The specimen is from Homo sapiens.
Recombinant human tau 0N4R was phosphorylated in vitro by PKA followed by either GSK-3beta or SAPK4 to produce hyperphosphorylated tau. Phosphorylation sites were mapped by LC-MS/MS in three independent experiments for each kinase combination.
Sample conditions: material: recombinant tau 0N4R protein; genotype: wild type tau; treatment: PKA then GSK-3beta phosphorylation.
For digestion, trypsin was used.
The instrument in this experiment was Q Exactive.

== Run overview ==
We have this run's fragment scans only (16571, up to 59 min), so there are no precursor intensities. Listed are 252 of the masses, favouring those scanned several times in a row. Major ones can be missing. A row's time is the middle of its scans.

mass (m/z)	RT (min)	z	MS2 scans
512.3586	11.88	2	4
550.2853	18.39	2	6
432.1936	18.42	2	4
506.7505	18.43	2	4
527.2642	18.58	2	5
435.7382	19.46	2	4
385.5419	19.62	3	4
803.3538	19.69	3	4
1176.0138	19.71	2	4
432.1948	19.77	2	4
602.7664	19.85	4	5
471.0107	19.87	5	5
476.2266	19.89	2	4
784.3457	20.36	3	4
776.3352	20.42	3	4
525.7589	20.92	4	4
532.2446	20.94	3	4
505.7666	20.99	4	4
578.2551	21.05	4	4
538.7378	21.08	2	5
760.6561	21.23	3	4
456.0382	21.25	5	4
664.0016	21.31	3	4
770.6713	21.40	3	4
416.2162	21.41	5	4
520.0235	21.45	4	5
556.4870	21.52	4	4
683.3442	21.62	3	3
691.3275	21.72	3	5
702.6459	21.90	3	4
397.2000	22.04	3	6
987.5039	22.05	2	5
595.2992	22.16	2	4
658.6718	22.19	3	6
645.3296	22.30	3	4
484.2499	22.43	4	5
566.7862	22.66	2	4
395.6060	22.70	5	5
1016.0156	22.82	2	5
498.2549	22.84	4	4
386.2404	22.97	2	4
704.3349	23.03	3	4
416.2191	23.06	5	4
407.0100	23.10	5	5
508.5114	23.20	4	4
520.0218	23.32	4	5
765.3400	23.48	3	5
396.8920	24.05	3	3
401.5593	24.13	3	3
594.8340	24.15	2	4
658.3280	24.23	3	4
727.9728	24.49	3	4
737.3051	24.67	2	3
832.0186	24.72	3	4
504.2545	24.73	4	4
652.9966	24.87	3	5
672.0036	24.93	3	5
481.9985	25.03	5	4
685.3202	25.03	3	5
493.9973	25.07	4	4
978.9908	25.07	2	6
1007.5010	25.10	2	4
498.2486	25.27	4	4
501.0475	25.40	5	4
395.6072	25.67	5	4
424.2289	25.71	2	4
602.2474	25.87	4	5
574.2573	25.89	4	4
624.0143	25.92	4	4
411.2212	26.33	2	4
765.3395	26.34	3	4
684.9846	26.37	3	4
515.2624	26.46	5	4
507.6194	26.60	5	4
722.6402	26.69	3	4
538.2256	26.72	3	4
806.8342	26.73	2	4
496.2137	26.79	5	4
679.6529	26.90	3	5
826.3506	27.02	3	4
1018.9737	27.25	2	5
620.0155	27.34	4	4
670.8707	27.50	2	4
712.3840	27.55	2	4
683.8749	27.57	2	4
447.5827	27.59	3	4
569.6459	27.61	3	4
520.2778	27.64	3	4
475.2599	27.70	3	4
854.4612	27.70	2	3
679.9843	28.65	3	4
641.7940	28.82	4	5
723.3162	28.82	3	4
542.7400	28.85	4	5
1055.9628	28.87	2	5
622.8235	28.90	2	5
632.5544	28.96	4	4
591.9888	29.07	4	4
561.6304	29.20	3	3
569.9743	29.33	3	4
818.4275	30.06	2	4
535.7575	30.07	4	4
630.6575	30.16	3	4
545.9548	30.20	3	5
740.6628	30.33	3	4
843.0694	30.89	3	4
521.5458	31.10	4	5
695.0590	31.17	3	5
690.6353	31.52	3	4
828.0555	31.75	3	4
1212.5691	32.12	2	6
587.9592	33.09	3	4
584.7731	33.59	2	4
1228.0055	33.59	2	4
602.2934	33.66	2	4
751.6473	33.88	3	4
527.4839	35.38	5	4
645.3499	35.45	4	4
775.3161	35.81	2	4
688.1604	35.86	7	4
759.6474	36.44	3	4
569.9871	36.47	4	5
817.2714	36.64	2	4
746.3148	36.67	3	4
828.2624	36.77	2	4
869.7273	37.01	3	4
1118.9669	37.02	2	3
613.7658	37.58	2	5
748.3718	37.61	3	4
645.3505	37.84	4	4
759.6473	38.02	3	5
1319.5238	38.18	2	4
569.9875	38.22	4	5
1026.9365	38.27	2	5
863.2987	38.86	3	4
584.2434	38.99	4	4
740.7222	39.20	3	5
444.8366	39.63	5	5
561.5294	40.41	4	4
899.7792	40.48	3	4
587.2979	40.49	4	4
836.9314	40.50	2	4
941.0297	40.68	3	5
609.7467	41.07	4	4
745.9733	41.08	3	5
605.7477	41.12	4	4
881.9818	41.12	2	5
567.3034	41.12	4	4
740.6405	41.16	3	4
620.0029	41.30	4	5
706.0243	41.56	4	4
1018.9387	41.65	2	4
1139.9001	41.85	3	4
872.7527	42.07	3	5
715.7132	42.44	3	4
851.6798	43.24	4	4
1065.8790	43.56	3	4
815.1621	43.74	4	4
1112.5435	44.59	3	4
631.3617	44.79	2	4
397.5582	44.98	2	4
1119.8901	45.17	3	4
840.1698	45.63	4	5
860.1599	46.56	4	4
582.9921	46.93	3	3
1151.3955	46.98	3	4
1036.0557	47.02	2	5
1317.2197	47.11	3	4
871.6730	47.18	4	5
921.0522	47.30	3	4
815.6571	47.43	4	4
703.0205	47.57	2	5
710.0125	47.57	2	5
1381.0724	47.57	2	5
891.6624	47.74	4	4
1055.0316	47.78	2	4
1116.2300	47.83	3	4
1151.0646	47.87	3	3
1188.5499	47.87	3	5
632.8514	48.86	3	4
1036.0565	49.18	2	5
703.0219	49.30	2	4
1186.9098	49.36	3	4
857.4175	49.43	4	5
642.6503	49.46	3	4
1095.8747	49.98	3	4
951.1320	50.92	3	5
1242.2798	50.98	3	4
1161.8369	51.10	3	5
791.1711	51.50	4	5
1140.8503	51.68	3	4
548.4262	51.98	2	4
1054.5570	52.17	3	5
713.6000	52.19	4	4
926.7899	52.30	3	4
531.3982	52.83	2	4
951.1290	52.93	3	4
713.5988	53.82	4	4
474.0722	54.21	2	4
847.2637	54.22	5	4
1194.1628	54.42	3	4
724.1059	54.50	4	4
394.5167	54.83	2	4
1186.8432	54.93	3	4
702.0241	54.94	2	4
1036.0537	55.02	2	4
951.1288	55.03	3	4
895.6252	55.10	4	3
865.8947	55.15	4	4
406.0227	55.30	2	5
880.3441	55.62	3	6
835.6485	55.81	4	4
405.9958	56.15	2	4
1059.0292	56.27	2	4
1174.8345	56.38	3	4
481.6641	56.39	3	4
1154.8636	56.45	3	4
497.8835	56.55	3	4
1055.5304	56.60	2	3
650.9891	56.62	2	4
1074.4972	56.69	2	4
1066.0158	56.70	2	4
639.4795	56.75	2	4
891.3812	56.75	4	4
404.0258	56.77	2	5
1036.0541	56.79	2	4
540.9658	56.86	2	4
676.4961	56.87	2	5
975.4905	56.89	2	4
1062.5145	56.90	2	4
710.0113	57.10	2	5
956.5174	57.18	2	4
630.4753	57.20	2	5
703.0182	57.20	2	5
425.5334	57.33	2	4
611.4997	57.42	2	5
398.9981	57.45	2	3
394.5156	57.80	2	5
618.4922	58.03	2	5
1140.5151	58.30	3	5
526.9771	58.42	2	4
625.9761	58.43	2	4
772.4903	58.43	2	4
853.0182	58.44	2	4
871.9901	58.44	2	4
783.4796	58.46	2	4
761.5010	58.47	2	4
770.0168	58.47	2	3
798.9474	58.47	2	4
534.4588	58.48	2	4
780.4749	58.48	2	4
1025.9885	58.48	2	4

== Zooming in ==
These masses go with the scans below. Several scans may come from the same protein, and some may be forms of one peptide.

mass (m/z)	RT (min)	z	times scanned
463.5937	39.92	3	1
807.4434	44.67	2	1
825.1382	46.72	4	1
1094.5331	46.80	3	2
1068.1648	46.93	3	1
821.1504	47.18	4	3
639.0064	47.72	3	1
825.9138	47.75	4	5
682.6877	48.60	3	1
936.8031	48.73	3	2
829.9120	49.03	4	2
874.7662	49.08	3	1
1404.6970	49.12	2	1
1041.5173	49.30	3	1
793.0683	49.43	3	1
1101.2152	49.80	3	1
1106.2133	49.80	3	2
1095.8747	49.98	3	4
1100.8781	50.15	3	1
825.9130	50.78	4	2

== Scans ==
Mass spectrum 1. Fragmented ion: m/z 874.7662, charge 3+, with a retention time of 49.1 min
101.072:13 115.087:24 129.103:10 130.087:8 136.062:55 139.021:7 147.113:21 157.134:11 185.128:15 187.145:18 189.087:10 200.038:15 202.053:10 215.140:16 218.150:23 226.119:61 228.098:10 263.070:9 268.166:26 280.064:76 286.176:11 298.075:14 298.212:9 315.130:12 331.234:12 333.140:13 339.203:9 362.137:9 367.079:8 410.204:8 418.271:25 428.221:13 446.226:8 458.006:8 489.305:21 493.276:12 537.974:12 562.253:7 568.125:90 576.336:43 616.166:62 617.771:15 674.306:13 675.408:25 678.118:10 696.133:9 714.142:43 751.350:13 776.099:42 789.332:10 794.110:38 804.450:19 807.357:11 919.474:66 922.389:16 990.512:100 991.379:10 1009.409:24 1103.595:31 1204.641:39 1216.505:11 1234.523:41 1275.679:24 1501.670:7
Fragment matches: y1 = 147.113; y2 = 218.150; y3 = 331.234; y4 = 418.271; y5 = 489.305; y6 = 576.336; y7 = 675.408; y8 = 804.450; y9 = 919.474; y10 = 990.512; y11 = 1103.595; y12 = 1204.641; y13 = 1275.679; b2 = 189.087; b4 = 333.140; b5 = 446.226; b8 = 807.357; b9 = 922.389; b10 = 1009.409; b12 = 1234.523; y1-H2O = 129.103; y1-NH3 = 130.087; b3-H2O = 228.098; b4-H2O = 315.130; b12-H2O = 1216.505; b15-H2O = 1501.670; int. LA-CO = 157.134; int. LA = 185.128; int. TL-CO = 187.145; int. TL = 215.140; int. PQ = 226.119; int. DM(+15.99) = 263.070; int. LAT-H2O = 268.166; int. LAT = 286.176; int. PQL = 339.203; int. DM(+15.99)V = 362.137; imm Q = 101.072
Sequence: STGSIDM(+15.99)VDSPQLATLADEVSASLAK
Confidence: secure
Other possibilities: -

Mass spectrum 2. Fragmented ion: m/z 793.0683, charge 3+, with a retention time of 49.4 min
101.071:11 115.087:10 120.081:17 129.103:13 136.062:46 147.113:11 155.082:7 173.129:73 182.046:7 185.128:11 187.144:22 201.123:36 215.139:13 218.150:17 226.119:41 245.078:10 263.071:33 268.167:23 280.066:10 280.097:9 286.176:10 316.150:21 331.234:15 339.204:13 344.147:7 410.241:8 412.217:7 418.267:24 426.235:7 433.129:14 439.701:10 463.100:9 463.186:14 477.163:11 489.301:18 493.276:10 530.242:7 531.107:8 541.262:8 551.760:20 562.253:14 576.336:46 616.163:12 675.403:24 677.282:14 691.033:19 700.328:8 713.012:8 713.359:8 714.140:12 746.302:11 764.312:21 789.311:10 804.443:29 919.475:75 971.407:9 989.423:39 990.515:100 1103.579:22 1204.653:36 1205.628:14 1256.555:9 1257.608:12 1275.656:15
Relative to scan 1, this peptide measures about 245.09 Da lighter. The peaks in common include scan 1's y4, y5, y6, y7, y8, y9, y10 and y12. Moved by the same mass: scan 1's b8 to 562.253 (b5 here), b9 to 677.282 (b6 here), b10 to 764.312 (b7 here), b12 to 989.423 (b9 here).
Fragment matches: y1 = 147.113; y2 = 218.150; y3 = 331.234; y4 = 418.267; y5 = 489.301; y6 = 576.336; y7 = 675.403; y8 = 804.443; y9 = 919.475; y10 = 990.515; y12 = 1204.653; b2 = 201.123; b3 = 316.150; b4 = 463.186; b5 = 562.253; b6 = 677.282; b7 = 764.312; b9 = 989.423; y1-H2O = 129.103; b7-H2O = 746.302; b9-H2O = 971.407; a2 = 173.129; int. LA = 185.128; int. TL-CO = 187.144; int. TL = 215.139; int. PQ = 226.119; int. DE = 245.078; int. DM(+15.99) = 263.071; int. LAT-H2O = 268.167; int. LAT = 286.176; int. PQL = 339.204; int. DEV = 344.147; int. PQLA = 410.241; int. SPQL = 426.235; int. DM(+15.99)VD = 477.163; imm Q = 101.071
Sequence: SIDM(+15.99)VDSPQLATLADEVSASLAK
Confidence: secure
Other possibilities: -

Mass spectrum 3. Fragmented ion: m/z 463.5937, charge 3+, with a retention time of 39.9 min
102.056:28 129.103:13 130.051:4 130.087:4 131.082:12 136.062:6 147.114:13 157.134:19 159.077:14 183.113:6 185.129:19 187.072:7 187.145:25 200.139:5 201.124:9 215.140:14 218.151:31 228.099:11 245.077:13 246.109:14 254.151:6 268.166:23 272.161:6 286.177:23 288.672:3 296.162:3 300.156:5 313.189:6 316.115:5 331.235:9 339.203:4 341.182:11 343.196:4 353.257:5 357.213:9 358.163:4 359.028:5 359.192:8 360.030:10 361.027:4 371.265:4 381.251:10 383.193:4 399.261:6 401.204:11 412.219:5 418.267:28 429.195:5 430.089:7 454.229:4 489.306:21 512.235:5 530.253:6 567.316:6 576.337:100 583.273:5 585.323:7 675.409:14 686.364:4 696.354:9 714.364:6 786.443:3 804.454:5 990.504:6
Compared with scan 2, the neutral mass is about 988.42 Da lighter. Recurring here: that scan's y2, y3, y4, y5, y6, y7, y8 and y10.
Fragment matches: y1 = 147.114; y2 = 218.151; y3 = 331.235; y4 = 418.267; y5 = 489.306; y6 = 576.337; y6^2 = 288.672; y7 = 675.409; y8 = 804.454; y10 = 990.504; b2 = 185.129; b3 = 286.177; b4 = 399.261; b6 = 585.323; b7 = 714.364; y1-H2O = 129.103; y1-NH3 = 130.087; y2-H2O = 200.139; y2-NH3 = 201.124; y8-H2O = 786.443; b3-H2O = 268.166; b4-H2O = 381.251; b6-H2O = 567.316; b7-H2O = 696.354; a2 = 157.134; a4 = 371.265; int. SA-CO = 131.082; int. SA = 159.077; int. AD = 187.072; int. TL-CO = 187.145; int. TL = 215.140; int. SAS-H2O = 228.099; int. DE = 245.077; int. SAS = 246.109; int. ASL-H2O = 254.151; int. ASL = 272.161; int. LAD = 300.156; int. ADE = 316.115; int. ASLA = 343.196; int. ATLA = 357.213; int. SASL = 359.192; int. TLAD = 401.204; imm E = 102.056
Sequence: LATLADEVSASLAK
Confidence: secure
Other possibilities: -

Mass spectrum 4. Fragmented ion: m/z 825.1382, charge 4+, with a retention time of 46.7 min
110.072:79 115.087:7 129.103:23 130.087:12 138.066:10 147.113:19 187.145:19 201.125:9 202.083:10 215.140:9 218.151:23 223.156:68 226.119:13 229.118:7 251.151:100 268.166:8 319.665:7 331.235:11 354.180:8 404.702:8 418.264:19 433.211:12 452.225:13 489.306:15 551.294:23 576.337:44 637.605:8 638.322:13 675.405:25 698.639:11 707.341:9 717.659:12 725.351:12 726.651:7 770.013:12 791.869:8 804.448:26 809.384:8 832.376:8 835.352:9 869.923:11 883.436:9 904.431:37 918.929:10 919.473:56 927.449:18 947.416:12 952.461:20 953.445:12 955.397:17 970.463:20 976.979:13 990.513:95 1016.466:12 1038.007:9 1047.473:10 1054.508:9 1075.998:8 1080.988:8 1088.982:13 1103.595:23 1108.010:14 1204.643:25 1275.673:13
Against scan 1, the neutral mass is about 675.25 Da heavier. Recurring here: scan 1's y6, y7, y8, y9, y10, y11, y12 and y13.
Fragment matches: y1 = 147.113; y2 = 218.151; y3 = 331.235; y4 = 418.264; y5 = 489.306; y6 = 576.337; y7 = 675.405; y8 = 804.448; y9 = 919.473; y10 = 990.513; y11 = 1103.595; y12 = 1204.643; y13 = 1275.673; y18^2 = 927.449; y19^2 = 976.979; y21^2 = 1108.010; b2 = 251.151; b4 = 452.225; b5 = 551.294; b6 = 638.322; b6^2 = 319.665; b7 = 725.351; b9 = 883.436; b10 = 970.463; b18^2 = 955.397; y1-H2O = 129.103; y1-NH3 = 130.087; y2-NH3 = 201.125; y18-NH3^2 = 918.929; b7-H2O = 707.341; b7-H2O^2 = 354.180; b8-NH3 = 809.384; b8-H2O^2 = 404.702; b9-H2O^2 = 433.211; b21-H2O^2 = 1088.982; a2 = 223.156; int. TL-CO = 187.145; int. SN = 202.083; int. TL = 215.140; int. PQ = 226.119; int. ID = 229.118; imm H = 110.072
Sequence: HLSNVSSTGSIDM(+15.99)VDSPQLATLADEVSASLAK with a calcium ion in place of two protons (+37.947 Da); the site is not settled
Confidence: probable
Other possibilities: -

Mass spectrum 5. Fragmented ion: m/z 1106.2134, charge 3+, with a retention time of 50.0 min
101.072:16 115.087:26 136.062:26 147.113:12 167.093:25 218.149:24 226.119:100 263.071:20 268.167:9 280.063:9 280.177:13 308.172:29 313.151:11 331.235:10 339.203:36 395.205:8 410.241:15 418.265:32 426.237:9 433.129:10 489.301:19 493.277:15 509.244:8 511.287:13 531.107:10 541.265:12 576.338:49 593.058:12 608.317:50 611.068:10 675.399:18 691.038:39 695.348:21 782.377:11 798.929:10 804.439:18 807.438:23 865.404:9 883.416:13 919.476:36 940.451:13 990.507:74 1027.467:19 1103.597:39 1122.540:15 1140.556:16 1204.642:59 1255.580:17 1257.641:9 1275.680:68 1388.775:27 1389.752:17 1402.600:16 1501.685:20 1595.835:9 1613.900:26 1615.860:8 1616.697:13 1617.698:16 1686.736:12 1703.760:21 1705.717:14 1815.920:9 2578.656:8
Compared with scan 4, the neutral mass is about 19.09 Da heavier. Recurring here: that scan's y6, y7, y8, y9, y10, y11, y12 and y13.
Fragment matches: y1 = 147.113; y2 = 218.149; y3 = 331.235; y4 = 418.265; y5 = 489.301; y6 = 576.338; y7 = 675.399; y8 = 804.439; y9 = 919.476; y10 = 990.507; y11 = 1103.597; y12 = 1204.642; y13 = 1275.680; y14 = 1388.775; y16 = 1613.900; y16^2 = 807.438; y18 = 1815.920; b2 = 308.172; b3 = 395.205; b4 = 509.244; b5 = 608.317; b6 = 695.348; b7 = 782.377; b8 = 883.416; b9 = 940.451; b10 = 1027.467; b11 = 1140.556; b12 = 1255.580; b13 = 1402.600; b14 = 1501.685; b15 = 1616.697; b16 = 1703.760; y16-H2O = 1595.835; y16-NH3^2 = 798.929; b8-H2O = 865.404; b11-H2O = 1122.540; b16-NH3 = 1686.736; a1 = 167.093; a2 = 280.177; int. PQ = 226.119; int. DM(+15.99) = 263.071; int. SPQ = 313.151; int. PQL = 339.203; int. PQLA = 410.241; int. SPQL = 426.237; int. PQLAT = 511.287; imm Q = 101.072; b15 iso1 = 1617.698
Sequence: H(+57.02)LSNVSSTGSIDM(+15.99)VDSPQLATLADEVSASLAK
Confidence: favoured
Other possibilities: (+57.02)-HLSNVSSTGSIDM(+15.99)VDSPQLATLADEVSASLAK - outside chance

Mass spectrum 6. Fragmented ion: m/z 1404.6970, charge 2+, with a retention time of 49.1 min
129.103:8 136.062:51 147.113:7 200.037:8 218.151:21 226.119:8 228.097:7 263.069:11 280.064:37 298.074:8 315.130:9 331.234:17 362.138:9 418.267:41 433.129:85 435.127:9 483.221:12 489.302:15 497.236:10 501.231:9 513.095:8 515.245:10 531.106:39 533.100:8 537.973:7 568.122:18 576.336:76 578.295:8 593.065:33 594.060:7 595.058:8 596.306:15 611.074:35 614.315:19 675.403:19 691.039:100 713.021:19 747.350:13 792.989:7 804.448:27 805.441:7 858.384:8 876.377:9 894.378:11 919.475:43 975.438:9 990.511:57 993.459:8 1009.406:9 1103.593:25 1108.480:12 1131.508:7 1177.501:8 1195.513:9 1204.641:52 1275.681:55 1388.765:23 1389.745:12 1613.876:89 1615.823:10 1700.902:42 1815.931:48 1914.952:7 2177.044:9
Against scan 1, this peptide measures about 186.10 Da heavier. Recurring here: scan 1's y6, y7, y8, y9, y10, y11, y12 and y13. Shifted by that mass: that scan's b8 to 993.459 (b10 here), b9 to 1108.480 (b11 here), b10 to 1195.513 (b12 here).
Fragment matches: y1 = 147.113; y2 = 218.151; y3 = 331.234; y4 = 418.267; y5 = 489.302; y6 = 576.336; y7 = 675.403; y8 = 804.448; y9 = 919.475; y10 = 990.511; y11 = 1103.593; y12 = 1204.641; y13 = 1275.681; y14 = 1388.765; y16 = 1613.876; y17 = 1700.902; y18 = 1815.931; y21 = 2177.044; b8 = 747.350; b9 = 894.378; b10 = 993.459; b11 = 1108.480; b12 = 1195.513; y1-H2O = 129.103; b6-H2O = 501.231; b7-H2O = 614.315; b9-H2O = 876.377; b10-H2O = 975.438; b12-H2O = 1177.501; int. PQ = 226.119; int. DM(+15.99) = 263.069; int. DM(+15.99)V = 362.138
Sequence: VSSTGSIDM(+15.99)VDSPQLATLADEVSASLAK
Confidence: secure
Other possibilities: -

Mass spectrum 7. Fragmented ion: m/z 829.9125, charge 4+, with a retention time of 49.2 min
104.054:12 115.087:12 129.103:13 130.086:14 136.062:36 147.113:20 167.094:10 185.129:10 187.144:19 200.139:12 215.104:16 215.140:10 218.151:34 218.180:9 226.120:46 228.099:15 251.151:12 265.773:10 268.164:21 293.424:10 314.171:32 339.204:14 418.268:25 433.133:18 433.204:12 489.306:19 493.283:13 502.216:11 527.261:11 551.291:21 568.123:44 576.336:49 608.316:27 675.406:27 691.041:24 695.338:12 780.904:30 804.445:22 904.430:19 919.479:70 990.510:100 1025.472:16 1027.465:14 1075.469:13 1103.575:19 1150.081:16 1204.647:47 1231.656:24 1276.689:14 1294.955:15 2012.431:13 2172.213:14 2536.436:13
Fragment matches: none made
Sequence: no peptide assigned

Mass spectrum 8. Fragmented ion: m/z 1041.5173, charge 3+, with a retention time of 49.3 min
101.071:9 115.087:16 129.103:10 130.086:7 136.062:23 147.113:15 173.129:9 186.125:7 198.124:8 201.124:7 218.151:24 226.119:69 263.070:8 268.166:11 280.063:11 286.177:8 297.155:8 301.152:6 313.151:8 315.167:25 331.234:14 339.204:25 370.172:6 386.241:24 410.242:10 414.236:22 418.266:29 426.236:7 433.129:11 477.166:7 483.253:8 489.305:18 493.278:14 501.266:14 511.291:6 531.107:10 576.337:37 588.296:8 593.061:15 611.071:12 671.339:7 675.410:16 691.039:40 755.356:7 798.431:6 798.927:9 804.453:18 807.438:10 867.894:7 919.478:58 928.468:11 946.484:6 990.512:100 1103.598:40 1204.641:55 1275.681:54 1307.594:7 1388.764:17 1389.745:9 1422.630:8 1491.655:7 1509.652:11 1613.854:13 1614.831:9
Relative to scan 6, the neutral mass is about 314.15 Da heavier. The peaks in common include that scan's y8, y9, y10, y11, y12, y13, y14 and y16. Shifted by that mass: scan 6's b11 to 1422.630 (b14 here).
Fragment matches: y1 = 147.113; y2 = 218.151; y3 = 331.234; y4 = 418.266; y5 = 489.305; y6 = 576.337; y7 = 675.410; y8 = 804.453; y9 = 919.478; y10 = 990.512; y11 = 1103.598; y12 = 1204.641; y13 = 1275.681; y14 = 1388.764; y16 = 1613.854; y16^2 = 807.438; b2 = 201.124; b3 = 315.167; b4 = 414.236; b5 = 501.266; b6 = 588.296; b10 = 946.484; b14 = 1422.630; y1-H2O = 129.103; y1-NH3 = 130.086; y16-H2O^2 = 798.431; y16-NH3^2 = 798.927; b3-H2O = 297.155; b5-H2O = 483.253; b7-H2O = 671.339; b10-H2O = 928.468; b15-H2O = 1491.655; a2 = 173.129; a4 = 386.241; int. PQ-CO = 198.124; int. PQ = 226.119; int. DM(+15.99) = 263.070; int. LAT-H2O = 268.166; int. LAT = 286.177; int. SNV = 301.152; int. SPQ = 313.151; int. PQL = 339.204; int. PQLA = 410.242; int. SPQL = 426.236; int. DM(+15.99)VD = 477.166; int. PQLAT = 511.291; imm Q = 101.071
Sequence: LSNVSSTGSIDM(+15.99)VDSPQLATLADEVSASLAK
Confidence: secure
Other possibilities: -

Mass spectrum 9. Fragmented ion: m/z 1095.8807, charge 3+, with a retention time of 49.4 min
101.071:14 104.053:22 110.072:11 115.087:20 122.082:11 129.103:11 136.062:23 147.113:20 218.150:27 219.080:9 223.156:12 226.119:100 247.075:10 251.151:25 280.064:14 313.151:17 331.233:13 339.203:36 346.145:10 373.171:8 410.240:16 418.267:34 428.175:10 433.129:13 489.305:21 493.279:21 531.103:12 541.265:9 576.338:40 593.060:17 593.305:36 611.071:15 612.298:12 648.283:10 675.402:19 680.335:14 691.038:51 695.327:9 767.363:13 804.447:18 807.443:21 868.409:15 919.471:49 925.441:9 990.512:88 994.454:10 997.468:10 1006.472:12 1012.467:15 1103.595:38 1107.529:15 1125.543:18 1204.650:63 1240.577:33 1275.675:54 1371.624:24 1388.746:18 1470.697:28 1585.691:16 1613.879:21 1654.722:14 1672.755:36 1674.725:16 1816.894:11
Fragment matches: none made
Sequence: no peptide assigned

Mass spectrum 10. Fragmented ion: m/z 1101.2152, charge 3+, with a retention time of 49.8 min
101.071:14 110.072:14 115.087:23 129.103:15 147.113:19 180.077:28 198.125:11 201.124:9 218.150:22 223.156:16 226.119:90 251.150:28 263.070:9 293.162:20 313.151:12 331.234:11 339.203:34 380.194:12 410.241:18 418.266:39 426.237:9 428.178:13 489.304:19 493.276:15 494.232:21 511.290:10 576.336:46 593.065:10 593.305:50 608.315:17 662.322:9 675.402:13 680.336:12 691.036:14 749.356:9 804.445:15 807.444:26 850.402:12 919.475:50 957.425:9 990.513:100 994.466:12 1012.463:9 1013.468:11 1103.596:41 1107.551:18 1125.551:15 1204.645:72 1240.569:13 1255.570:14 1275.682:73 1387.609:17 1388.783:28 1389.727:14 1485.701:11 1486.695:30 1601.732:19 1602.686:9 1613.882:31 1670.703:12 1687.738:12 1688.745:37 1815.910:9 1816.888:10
Fragment matches: y1 = 147.113; y2 = 218.150; y3 = 331.234; y4 = 418.266; y5 = 489.304; y6 = 576.336; y7 = 675.402; y8 = 804.445; y9 = 919.475; y10 = 990.513; y11 = 1103.596; y12 = 1204.645; y13 = 1275.682; y14 = 1388.783; y16 = 1613.882; y16^2 = 807.444; b1 = 180.077; b2 = 293.162; b3 = 380.194; b4 = 494.232; b5 = 593.305; b6 = 680.336; b10 = 1012.463; b11 = 1125.551; b12 = 1240.569; b13 = 1387.609; b14 = 1486.695; b15 = 1601.732; b16 = 1688.745; b18^2 = 957.425; y1-H2O = 129.103; y2-NH3 = 201.124; b6-H2O = 662.322; b7-H2O = 749.356; b8-H2O = 850.402; b10-H2O = 994.466; b11-H2O = 1107.551; int. PQ-CO = 198.125; int. PQ = 226.119; int. DM(+15.99) = 263.070; int. SPQ = 313.151; int. PQL = 339.203; int. PQLA = 410.241; int. SPQL = 426.237; int. DSPQ = 428.178; int. PQLAT = 511.290; imm Q = 101.071; imm H = 110.072; b10 iso1 = 1013.468
Sequence: (+42.01)-HLSNVSSTGSIDM(+15.99)VDSPQLATLADEVSASLAK
Confidence: uncertain
Other possibilities: -

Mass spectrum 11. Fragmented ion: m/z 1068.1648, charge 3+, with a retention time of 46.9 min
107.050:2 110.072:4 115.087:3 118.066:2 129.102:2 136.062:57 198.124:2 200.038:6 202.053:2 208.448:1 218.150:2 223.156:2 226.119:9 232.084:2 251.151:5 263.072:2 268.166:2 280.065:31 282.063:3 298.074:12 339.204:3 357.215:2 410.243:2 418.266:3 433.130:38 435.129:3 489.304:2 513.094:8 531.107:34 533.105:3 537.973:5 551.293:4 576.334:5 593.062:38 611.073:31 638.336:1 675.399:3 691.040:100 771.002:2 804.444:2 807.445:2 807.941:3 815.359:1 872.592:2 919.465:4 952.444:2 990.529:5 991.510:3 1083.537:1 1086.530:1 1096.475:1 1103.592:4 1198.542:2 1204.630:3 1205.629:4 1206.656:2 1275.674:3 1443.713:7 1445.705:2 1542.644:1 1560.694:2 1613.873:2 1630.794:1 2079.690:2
Fragment matches: y2 = 218.150; y4 = 418.266; y5 = 489.304; y6 = 576.334; y7 = 675.399; y8 = 804.444; y9 = 919.465; y10 = 990.529; y11 = 1103.592; y12 = 1204.630; y13 = 1275.674; y13^2 = 638.336; y16 = 1613.873; y16^2 = 807.445; y1-H2O = 129.102; y12 iso1 = 1205.629
Sequence: LSNVSSTGSIDM(+15.99)VDS(+79.97)PQLATLADEVSASLAK
Confidence: outside chance
Other possibilities: LSNVS(+79.97)STGSIDM(+15.99)VDSPQLATLADEVSASLAK - outside chance; LSNVSS(+79.97)TGSIDM(+15.99)VDSPQLATLADEVSASLAK - outside chance; LS(+79.97)NVSSTGSIDM(+15.99)VDSPQLATLADEVSASLAK - outside chance

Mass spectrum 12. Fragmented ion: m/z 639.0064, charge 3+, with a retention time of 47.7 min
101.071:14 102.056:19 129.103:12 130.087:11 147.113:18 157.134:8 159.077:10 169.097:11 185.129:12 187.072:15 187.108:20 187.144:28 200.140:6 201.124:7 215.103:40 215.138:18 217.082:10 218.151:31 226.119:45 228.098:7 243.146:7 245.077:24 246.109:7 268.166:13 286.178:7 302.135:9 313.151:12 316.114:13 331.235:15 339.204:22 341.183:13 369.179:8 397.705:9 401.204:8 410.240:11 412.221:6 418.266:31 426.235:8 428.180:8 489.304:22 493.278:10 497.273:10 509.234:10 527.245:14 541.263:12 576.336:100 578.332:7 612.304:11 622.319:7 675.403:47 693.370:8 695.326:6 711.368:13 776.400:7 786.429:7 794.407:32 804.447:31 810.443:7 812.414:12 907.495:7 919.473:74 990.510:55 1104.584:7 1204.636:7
Compared with scan 3, this peptide measures about 526.24 Da heavier. The peaks in common include scan 3's y2, y3, y4, y5, y6, y7, y8 and y10. Moved by the same mass: scan 3's b2 to 711.368 (b7 here), b3 to 812.414 (b8 here).
Fragment matches: y1 = 147.113; y2 = 218.151; y3 = 331.235; y4 = 418.266; y5 = 489.304; y6 = 576.336; y7 = 675.403; y8 = 804.447; y9 = 919.473; y10 = 990.510; y12 = 1204.636; b2 = 215.103; b3 = 302.135; b5 = 527.245; b7 = 711.368; b8 = 812.414; y1-H2O = 129.103; y1-NH3 = 130.087; y2-H2O = 200.140; y2-NH3 = 201.124; y8-H2O = 786.429; b5-H2O = 509.234; b6-H2O = 622.319; b8-H2O = 794.407; b9-H2O = 907.495; a2 = 187.108; int. LA-CO = 157.134; int. SA = 159.077; int. LA = 185.129; int. AD = 187.072; int. TL-CO = 187.144; int. TL = 215.138; int. DE-CO = 217.082; int. PQ = 226.119; int. SAS-H2O = 228.098; int. DE = 245.077; int. SAS = 246.109; int. LAT-H2O = 268.166; int. LAT = 286.178; int. SPQ = 313.151; int. ADE = 316.114; int. PQL = 339.204; int. TLAD = 401.204; int. PQLA = 410.240; int. SPQL = 426.235; int. DSPQ = 428.180; imm Q = 101.071; imm E = 102.056
Sequence: VDSPQLATLADEVSASLAK
Confidence: secure
Other possibilities: -

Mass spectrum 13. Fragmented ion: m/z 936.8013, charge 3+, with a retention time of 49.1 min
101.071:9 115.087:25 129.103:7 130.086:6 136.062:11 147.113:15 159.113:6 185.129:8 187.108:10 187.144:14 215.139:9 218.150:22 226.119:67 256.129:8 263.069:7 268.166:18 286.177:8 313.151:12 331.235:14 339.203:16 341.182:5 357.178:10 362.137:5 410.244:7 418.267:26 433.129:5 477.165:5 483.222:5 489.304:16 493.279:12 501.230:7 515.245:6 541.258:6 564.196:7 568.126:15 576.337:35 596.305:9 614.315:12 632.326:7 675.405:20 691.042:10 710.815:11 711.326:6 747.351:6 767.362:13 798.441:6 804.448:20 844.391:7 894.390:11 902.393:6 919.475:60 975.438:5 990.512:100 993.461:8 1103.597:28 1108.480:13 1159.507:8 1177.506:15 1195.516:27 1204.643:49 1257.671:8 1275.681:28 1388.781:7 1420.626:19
The same neutral mass as scan 6, at another charge and at about the same time. Shared peaks include that scan's y6, y7, y8, y9, y10, y11, y12 and y13.
Fragment matches: y1 = 147.113; y2 = 218.150; y3 = 331.235; y4 = 418.267; y5 = 489.304; y6 = 576.337; y7 = 675.405; y8 = 804.448; y9 = 919.475; y10 = 990.512; y11 = 1103.597; y12 = 1204.643; y13 = 1275.681; b2 = 187.108; b7 = 632.326; b8 = 747.351; b9 = 894.390; b10 = 993.461; b11 = 1108.480; b12 = 1195.516; b14 = 1420.626; y1-H2O = 129.103; y1-NH3 = 130.086; y13-H2O = 1257.671; y16-H2O^2 = 798.441; b3-H2O = 256.129; b4-H2O = 357.178; b6-H2O = 501.230; b7-H2O = 614.315; b10-H2O = 975.438; b12-H2O = 1177.506; a2 = 159.113; int. LA = 185.129; int. TL-CO = 187.144; int. TL = 215.139; int. PQ = 226.119; int. DM(+15.99) = 263.069; int. LAT-H2O = 268.166; int. LAT = 286.177; int. SPQ = 313.151; int. PQL = 339.203; int. DM(+15.99)V = 362.137; int. PQLA = 410.244; int. DM(+15.99)VD = 477.165; imm Q = 101.071
Sequence: VSSTGSIDM(+15.99)VDSPQLATLADEVSASLAK
Confidence: secure
Other possibilities: -

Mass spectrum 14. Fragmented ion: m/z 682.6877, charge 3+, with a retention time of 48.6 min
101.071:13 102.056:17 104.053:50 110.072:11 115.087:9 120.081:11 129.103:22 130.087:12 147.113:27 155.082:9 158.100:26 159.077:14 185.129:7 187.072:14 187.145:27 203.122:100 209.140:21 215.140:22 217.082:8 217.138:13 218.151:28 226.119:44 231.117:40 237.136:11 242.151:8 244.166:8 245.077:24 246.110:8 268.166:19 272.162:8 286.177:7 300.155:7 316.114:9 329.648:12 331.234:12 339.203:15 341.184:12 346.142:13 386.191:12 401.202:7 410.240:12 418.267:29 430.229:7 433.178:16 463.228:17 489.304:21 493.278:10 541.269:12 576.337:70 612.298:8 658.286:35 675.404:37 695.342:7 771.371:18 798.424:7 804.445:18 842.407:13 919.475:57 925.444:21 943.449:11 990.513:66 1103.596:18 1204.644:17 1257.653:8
Against scan 12, this peptide measures about 131.04 Da heavier. Shared peaks include scan 12's y4, y5, y6, y7, y8, y9, y10 and y12. Moved by the same mass: scan 12's b2 to 346.142 (b3 here), b3 to 433.178 (b4 here), b5 to 658.286 (b6 here), b7 to 842.407 (b8 here), b8 to 943.449 (b9 here).
Fragment matches: y1 = 147.113; y2 = 218.151; y3 = 331.234; y4 = 418.267; y5 = 489.304; y6 = 576.337; y7 = 675.404; y8 = 804.445; y9 = 919.475; y10 = 990.513; y11 = 1103.596; y12 = 1204.644; b2 = 231.117; b3 = 346.142; b4 = 433.178; b6 = 658.286; b7 = 771.371; b8 = 842.407; b9 = 943.449; y1-H2O = 129.103; y1-NH3 = 130.087; b9-H2O = 925.444; a2 = 203.122; int. SA = 159.077; int. LA = 185.129; int. AD = 187.072; int. TL-CO = 187.145; int. TL = 215.140; int. DE-CO = 217.082; int. PQ = 226.119; int. QL = 242.151; int. DE = 245.077; int. SAS = 246.110; int. LAT-H2O = 268.166; int. ASL = 272.162; int. LAT = 286.177; int. LAD = 300.155; int. ADE = 316.114; int. PQL = 339.203; int. TLAD = 401.202; int. PQLA = 410.240; imm Q = 101.071; imm E = 102.056; imm M = 104.053
Sequence: MVDSPQLATLADEVSASLAK
Confidence: secure
Other possibilities: -

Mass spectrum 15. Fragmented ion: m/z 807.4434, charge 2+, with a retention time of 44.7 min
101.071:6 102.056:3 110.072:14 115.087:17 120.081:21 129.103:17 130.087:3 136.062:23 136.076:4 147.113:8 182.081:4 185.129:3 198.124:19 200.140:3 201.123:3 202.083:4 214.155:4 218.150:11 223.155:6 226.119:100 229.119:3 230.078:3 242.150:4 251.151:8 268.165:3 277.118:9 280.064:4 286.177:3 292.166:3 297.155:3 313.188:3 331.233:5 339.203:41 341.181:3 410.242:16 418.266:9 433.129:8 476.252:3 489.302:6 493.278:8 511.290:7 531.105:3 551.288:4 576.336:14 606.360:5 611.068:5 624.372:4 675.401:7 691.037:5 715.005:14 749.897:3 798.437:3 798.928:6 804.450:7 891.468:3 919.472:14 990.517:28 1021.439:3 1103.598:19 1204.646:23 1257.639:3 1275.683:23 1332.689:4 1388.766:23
Against scan 3, this peptide measures about 225.11 Da heavier. The peaks in common include scan 3's y2, y3, y4, y5, y6, y7, y8 and y10. Shifted by that mass: that scan's b2 to 410.242 (b4 here), b3 to 511.290 (b5 here), b4 to 624.372 (b6 here).
Fragment matches: y1 = 147.113; y2 = 218.150; y3 = 331.233; y4 = 418.266; y5 = 489.302; y6 = 576.336; y7 = 675.401; y8 = 804.450; y9 = 919.472; y10 = 990.517; y11 = 1103.598; y12 = 1204.646; y13 = 1275.683; y14 = 1388.766; b2 = 226.119; b3 = 339.203; b4 = 410.242; b5 = 511.290; b6 = 624.372; y1-H2O = 129.103; y1-NH3 = 130.087; y2-H2O = 200.140; y2-NH3 = 201.123; b5-H2O = 493.278; b6-H2O = 606.360; a2 = 198.124; precursor-H2O^2 = 798.437; precursor-NH3^2 = 798.928; int. LA = 185.129; int. QL-CO = 214.155; int. EV = 229.119; int. QL = 242.150; int. LAT-H2O = 268.165; int. LAT = 286.177; int. QLA = 313.188; imm Q = 101.071; imm E = 102.056
Sequence: PQLATLADEVSASLAK
Confidence: secure
Other possibilities: -

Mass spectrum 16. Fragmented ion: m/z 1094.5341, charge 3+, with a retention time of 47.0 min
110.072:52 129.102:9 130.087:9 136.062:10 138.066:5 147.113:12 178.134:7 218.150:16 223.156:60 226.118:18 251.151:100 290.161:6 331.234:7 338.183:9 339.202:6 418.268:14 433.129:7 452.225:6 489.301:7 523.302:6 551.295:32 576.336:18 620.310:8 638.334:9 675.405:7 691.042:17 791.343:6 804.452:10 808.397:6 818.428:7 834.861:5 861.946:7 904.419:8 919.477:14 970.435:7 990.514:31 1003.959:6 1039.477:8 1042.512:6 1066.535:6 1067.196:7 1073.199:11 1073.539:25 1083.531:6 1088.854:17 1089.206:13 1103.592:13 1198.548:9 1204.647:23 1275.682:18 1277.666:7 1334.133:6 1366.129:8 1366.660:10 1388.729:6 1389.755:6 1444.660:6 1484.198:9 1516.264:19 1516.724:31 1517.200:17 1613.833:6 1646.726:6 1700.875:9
Against scan 4, this peptide measures about 15.94 Da lighter. Recurring here: scan 4's y6, y7, y8, y9, y10, y11, y12 and y13.
Fragment matches: y1 = 147.113; y2 = 218.150; y3 = 331.234; y4 = 418.268; y5 = 489.301; y6 = 576.336; y7 = 675.405; y8 = 804.452; y9 = 919.477; y10 = 990.514; y11 = 1103.592; y12 = 1204.647; y13 = 1275.682; y20^2 = 1042.512; b2 = 251.151; b3 = 338.183; b4 = 452.225; b5 = 551.295; b6 = 638.334; b11 = 1083.531; b14 = 1444.660; b15^2 = 791.343; b16^2 = 834.861; b19^2 = 1003.959; b20^2 = 1039.477; y1-H2O = 129.102; y1-NH3 = 130.087; b6-H2O = 620.310; b8-H2O = 808.397; b11-NH3 = 1066.535; a2 = 223.156; a5 = 523.302; precursor-CH4SO^3 = 1073.199; precursor-NH3^3 = 1088.854; int. PQ = 226.118; int. PQL = 339.202; imm H = 110.072; precursor-CH4SO^3 iso1 = 1073.539
Sequence: HLSNVSSTGSIDM(+15.99)VDSPQLATLADEVSASLAK + a sodium ion in place of a proton (+21.982 Da) (site open)
Confidence: probable
Other possibilities: -

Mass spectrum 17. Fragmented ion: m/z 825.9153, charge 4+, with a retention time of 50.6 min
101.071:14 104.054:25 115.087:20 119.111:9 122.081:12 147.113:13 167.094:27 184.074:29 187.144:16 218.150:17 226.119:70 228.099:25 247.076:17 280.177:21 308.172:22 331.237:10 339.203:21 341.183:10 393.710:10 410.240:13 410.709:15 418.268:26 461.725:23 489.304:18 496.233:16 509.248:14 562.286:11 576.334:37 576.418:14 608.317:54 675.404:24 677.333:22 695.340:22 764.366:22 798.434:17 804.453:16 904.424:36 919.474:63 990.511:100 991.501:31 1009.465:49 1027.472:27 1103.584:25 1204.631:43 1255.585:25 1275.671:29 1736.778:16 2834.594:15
Fragment matches: y1 = 147.113; y2 = 218.150; y3 = 331.237; y4 = 418.268; y5 = 489.304; y6 = 576.334; y7 = 675.404; y8 = 804.453; y9 = 919.474; y10 = 990.511; y11 = 1103.584; y12 = 1204.631; y13 = 1275.671; b2 = 308.172; b4 = 509.248; b5 = 608.317; b6 = 695.340; b10 = 1027.472; b12 = 1255.585; y16-H2O^2 = 798.434; b6-H2O = 677.333; b7-H2O = 764.366; b9-H2O^2 = 461.725; b10-H2O = 1009.465; a1 = 167.094; a2 = 280.177; int. PQ = 226.119; int. DM = 247.076; int. PQL = 339.203; int. PQLA = 410.240; imm Q = 101.071; imm M = 104.054
Sequence: (+57.02)-HLSNVSSTGSIDMVDSPQLATLADEVSASLAK
Confidence: uncertain
Other possibilities: H(+57.02)LSNVSSTGSIDMVDSPQLATLADEVSASLAK - outside chance

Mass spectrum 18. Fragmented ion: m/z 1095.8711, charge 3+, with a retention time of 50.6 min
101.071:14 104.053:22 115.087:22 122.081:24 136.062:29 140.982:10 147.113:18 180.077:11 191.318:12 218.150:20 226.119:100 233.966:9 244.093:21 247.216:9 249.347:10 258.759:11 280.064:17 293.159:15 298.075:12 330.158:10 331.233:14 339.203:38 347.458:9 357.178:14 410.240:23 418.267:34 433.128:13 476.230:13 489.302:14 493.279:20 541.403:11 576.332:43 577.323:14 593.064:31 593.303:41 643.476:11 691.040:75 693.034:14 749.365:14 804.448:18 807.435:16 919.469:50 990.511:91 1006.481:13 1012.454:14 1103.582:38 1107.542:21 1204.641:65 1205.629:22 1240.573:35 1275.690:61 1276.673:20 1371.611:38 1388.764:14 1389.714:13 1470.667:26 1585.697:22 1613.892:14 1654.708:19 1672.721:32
Fragment matches: y1 = 147.113; y2 = 218.150; y3 = 331.233; y4 = 418.267; y5 = 489.302; y6 = 576.332; y8 = 804.448; y9 = 919.469; y10 = 990.511; y11 = 1103.582; y12 = 1204.641; y13 = 1275.690; y14 = 1388.764; y16 = 1613.892; y16^2 = 807.435; b1 = 180.077; b2 = 293.159; b5 = 593.303; b10 = 1012.454; b12 = 1240.573; b13 = 1371.611; b14 = 1470.667; b15 = 1585.697; b16 = 1672.721; b4-H2O = 476.230; b7-H2O = 749.365; b11-H2O = 1107.542; b16-H2O = 1654.708; int. PQ = 226.119; int. PQL = 339.203; int. PQLA = 410.240; imm Q = 101.071; imm M = 104.053
Sequence: (+42.01)-HLSNVSSTGSIDMVDSPQLATLADEVSASLAK
Confidence: uncertain
Other possibilities: -

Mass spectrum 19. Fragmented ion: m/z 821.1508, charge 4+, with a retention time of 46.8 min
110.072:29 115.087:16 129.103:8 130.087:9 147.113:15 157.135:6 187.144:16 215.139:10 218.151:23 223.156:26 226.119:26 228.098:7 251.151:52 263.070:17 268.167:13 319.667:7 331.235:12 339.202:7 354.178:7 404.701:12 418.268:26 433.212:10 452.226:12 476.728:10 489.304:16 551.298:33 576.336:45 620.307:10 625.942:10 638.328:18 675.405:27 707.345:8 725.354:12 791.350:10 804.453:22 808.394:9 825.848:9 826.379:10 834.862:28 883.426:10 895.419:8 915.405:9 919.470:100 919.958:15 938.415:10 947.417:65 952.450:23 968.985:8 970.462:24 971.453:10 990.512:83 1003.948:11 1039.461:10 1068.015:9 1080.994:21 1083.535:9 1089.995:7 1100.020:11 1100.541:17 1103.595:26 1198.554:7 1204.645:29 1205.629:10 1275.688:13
The same neutral mass as scan 16, at another charge and at about the same time. Recurring here: scan 16's y6, y7, y8, y9, y10, y11, y12 and y13.
Fragment matches: y1 = 147.113; y2 = 218.151; y3 = 331.235; y4 = 418.268; y5 = 489.304; y6 = 576.336; y7 = 675.405; y8 = 804.453; y9 = 919.470; y10 = 990.512; y11 = 1103.595; y12 = 1204.645; y13 = 1275.688; y19^2 = 968.985; y21^2 = 1100.020; b2 = 251.151; b4 = 452.226; b5 = 551.298; b6 = 638.328; b6^2 = 319.667; b7 = 725.354; b9 = 883.426; b10 = 970.462; b11 = 1083.535; b12 = 1198.554; b15^2 = 791.350; b16^2 = 834.862; b18^2 = 947.417; b19^2 = 1003.948; b21^2 = 1089.995; y1-H2O = 129.103; y1-NH3 = 130.087; b6-H2O = 620.307; b7-H2O = 707.345; b7-H2O^2 = 354.178; b8-H2O = 808.394; b8-H2O^2 = 404.701; b9-H2O^2 = 433.212; b10-H2O = 952.450; b10-H2O^2 = 476.728; b16-H2O^2 = 825.848; b18-H2O^2 = 938.415; b21-H2O^2 = 1080.994; a2 = 223.156; int. TL-CO = 187.144; int. TL = 215.139; int. PQ = 226.119; int. DM(+15.99) = 263.070; int. PQL = 339.202; imm H = 110.072
Sequence: HLSNVSSTGSIDM(+15.99)VDSPQLATLADEVSASLAK, carrying a sodium ion in place of a proton (+21.982 Da) at an undetermined site
Confidence: probable
Other possibilities: -

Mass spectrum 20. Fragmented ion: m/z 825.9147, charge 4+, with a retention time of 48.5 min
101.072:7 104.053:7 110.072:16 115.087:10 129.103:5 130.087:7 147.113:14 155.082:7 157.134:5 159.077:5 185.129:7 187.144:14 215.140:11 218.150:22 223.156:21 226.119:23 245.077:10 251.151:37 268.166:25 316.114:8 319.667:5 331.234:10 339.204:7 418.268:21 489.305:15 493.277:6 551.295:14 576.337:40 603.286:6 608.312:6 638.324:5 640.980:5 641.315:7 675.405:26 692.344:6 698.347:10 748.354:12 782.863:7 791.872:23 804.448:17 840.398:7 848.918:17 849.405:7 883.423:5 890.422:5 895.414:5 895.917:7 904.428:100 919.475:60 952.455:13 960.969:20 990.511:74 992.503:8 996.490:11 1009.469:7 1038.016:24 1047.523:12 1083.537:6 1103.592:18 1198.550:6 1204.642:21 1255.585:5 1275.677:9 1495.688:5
Fragment matches: none made
Sequence: unassigned

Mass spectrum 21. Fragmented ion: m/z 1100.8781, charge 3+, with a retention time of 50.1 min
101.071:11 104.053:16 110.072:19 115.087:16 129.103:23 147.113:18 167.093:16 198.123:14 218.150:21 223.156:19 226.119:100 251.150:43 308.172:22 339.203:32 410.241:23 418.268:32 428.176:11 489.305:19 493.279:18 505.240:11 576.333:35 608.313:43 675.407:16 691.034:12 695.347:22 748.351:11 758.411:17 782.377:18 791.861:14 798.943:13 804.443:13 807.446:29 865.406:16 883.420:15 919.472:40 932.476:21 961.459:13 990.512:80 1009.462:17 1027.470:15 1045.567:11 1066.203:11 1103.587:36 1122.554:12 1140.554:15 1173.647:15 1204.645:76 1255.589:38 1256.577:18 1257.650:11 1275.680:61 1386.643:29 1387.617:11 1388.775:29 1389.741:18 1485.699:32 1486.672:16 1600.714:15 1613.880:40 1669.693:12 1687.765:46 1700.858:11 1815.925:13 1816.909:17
Compared with scan 14, the neutral mass is about 1254.57 Da heavier. The peaks in common include that scan's y5, y6, y7, y8, y9, y10, y11 and y12. Shifted by that mass: scan 14's b2 to 1485.699 (b14 here), b3 to 1600.714 (b15 here), b4 to 1687.765 (b16 here).
Fragment matches: y1 = 147.113; y2 = 218.150; y4 = 418.268; y5 = 489.305; y6 = 576.333; y7 = 675.407; y8 = 804.443; y9 = 919.472; y10 = 990.512; y11 = 1103.587; y12 = 1204.645; y13 = 1275.680; y14 = 1388.775; y16 = 1613.880; y16^2 = 807.446; y18 = 1815.925; b2 = 308.172; b5 = 608.313; b6 = 695.347; b7 = 782.377; b8 = 883.420; b10 = 1027.470; b11 = 1140.554; b12 = 1255.589; b13 = 1386.643; b14 = 1485.699; b15 = 1600.714; b16 = 1687.765; y1-H2O = 129.103; y13-H2O = 1257.650; y16-NH3^2 = 798.943; b8-H2O = 865.406; b10-H2O = 1009.462; b10-H2O^2 = 505.240; b11-H2O = 1122.554; b15-H2O^2 = 791.861; a1 = 167.093; int. PQ-CO = 198.123; int. PQ = 226.119; int. PQL = 339.203; int. PQLA = 410.241; int. DSPQ = 428.176; imm Q = 101.071; imm M = 104.053; imm H = 110.072
Sequence: H(+57.02)LSNVSSTGSIDMVDSPQLATLADEVSASLAK
Confidence: uncertain
Other possibilities: -

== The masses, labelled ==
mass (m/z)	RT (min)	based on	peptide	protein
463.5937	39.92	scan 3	LATLADEVSASLAK	MAPT
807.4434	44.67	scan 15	PQLATLADEVSASLAK	MAPT
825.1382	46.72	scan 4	HLSNVSSTGSIDM(+15.99)VDSPQLATLADEVSASLAK + a calcium ion in place of two protons (+37.947 Da) (site open)	MAPT
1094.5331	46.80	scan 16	HLSNVSSTGSIDM(+15.99)VDSPQLATLADEVSASLAK, carrying a sodium ion in place of a proton (+21.982 Da) at an undetermined site	MAPT
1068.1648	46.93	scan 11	LSNVSSTGSIDM(+15.99)VDS(+79.97)PQLATLADEVSASLAK (only a guess)	MAPT, if the peptide is right
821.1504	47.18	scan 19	HLSNVSSTGSIDM(+15.99)VDSPQLATLADEVSASLAK and a sodium ion in place of a proton (+21.982 Da), position not fixed by the fragments	MAPT
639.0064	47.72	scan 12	VDSPQLATLADEVSASLAK	MAPT
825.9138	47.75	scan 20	no label	-
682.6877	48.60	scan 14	MVDSPQLATLADEVSASLAK	MAPT
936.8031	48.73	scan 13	VSSTGSIDM(+15.99)VDSPQLATLADEVSASLAK	MAPT
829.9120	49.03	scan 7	no label	-
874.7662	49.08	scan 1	STGSIDM(+15.99)VDSPQLATLADEVSASLAK	MAPT
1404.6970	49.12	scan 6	VSSTGSIDM(+15.99)VDSPQLATLADEVSASLAK	MAPT
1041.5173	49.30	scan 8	LSNVSSTGSIDM(+15.99)VDSPQLATLADEVSASLAK	MAPT
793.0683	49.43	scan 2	SIDM(+15.99)VDSPQLATLADEVSASLAK	MAPT
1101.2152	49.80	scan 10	(+42.01)-HLSNVSSTGSIDM(+15.99)VDSPQLATLADEVSASLAK (only a guess)	MAPT, if the peptide is right
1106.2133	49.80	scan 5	H(+57.02)LSNVSSTGSIDM(+15.99)VDSPQLATLADEVSASLAK (uncertain)	MAPT, if the peptide is right
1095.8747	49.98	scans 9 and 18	(+42.01)-HLSNVSSTGSIDMVDSPQLATLADEVSASLAK (only a guess)	MAPT, if the peptide is right
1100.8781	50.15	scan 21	H(+57.02)LSNVSSTGSIDMVDSPQLATLADEVSASLAK (uncertain)	MAPT, if the peptide is right
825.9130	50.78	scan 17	(+57.02)-HLSNVSSTGSIDMVDSPQLATLADEVSASLAK (only a guess)	MAPT, if the peptide is right

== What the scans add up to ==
- Scans 1, 2, 3, 4, 6, 8, 12, 13, 14, 15, 16 and 19: 9 peptides of Microtubule-associated protein tau (MAPT, P10636). These scans cover residues 724-755 of its 758 residues. Scans 5, 10, 11, 17, 18 and 21 may belong here too.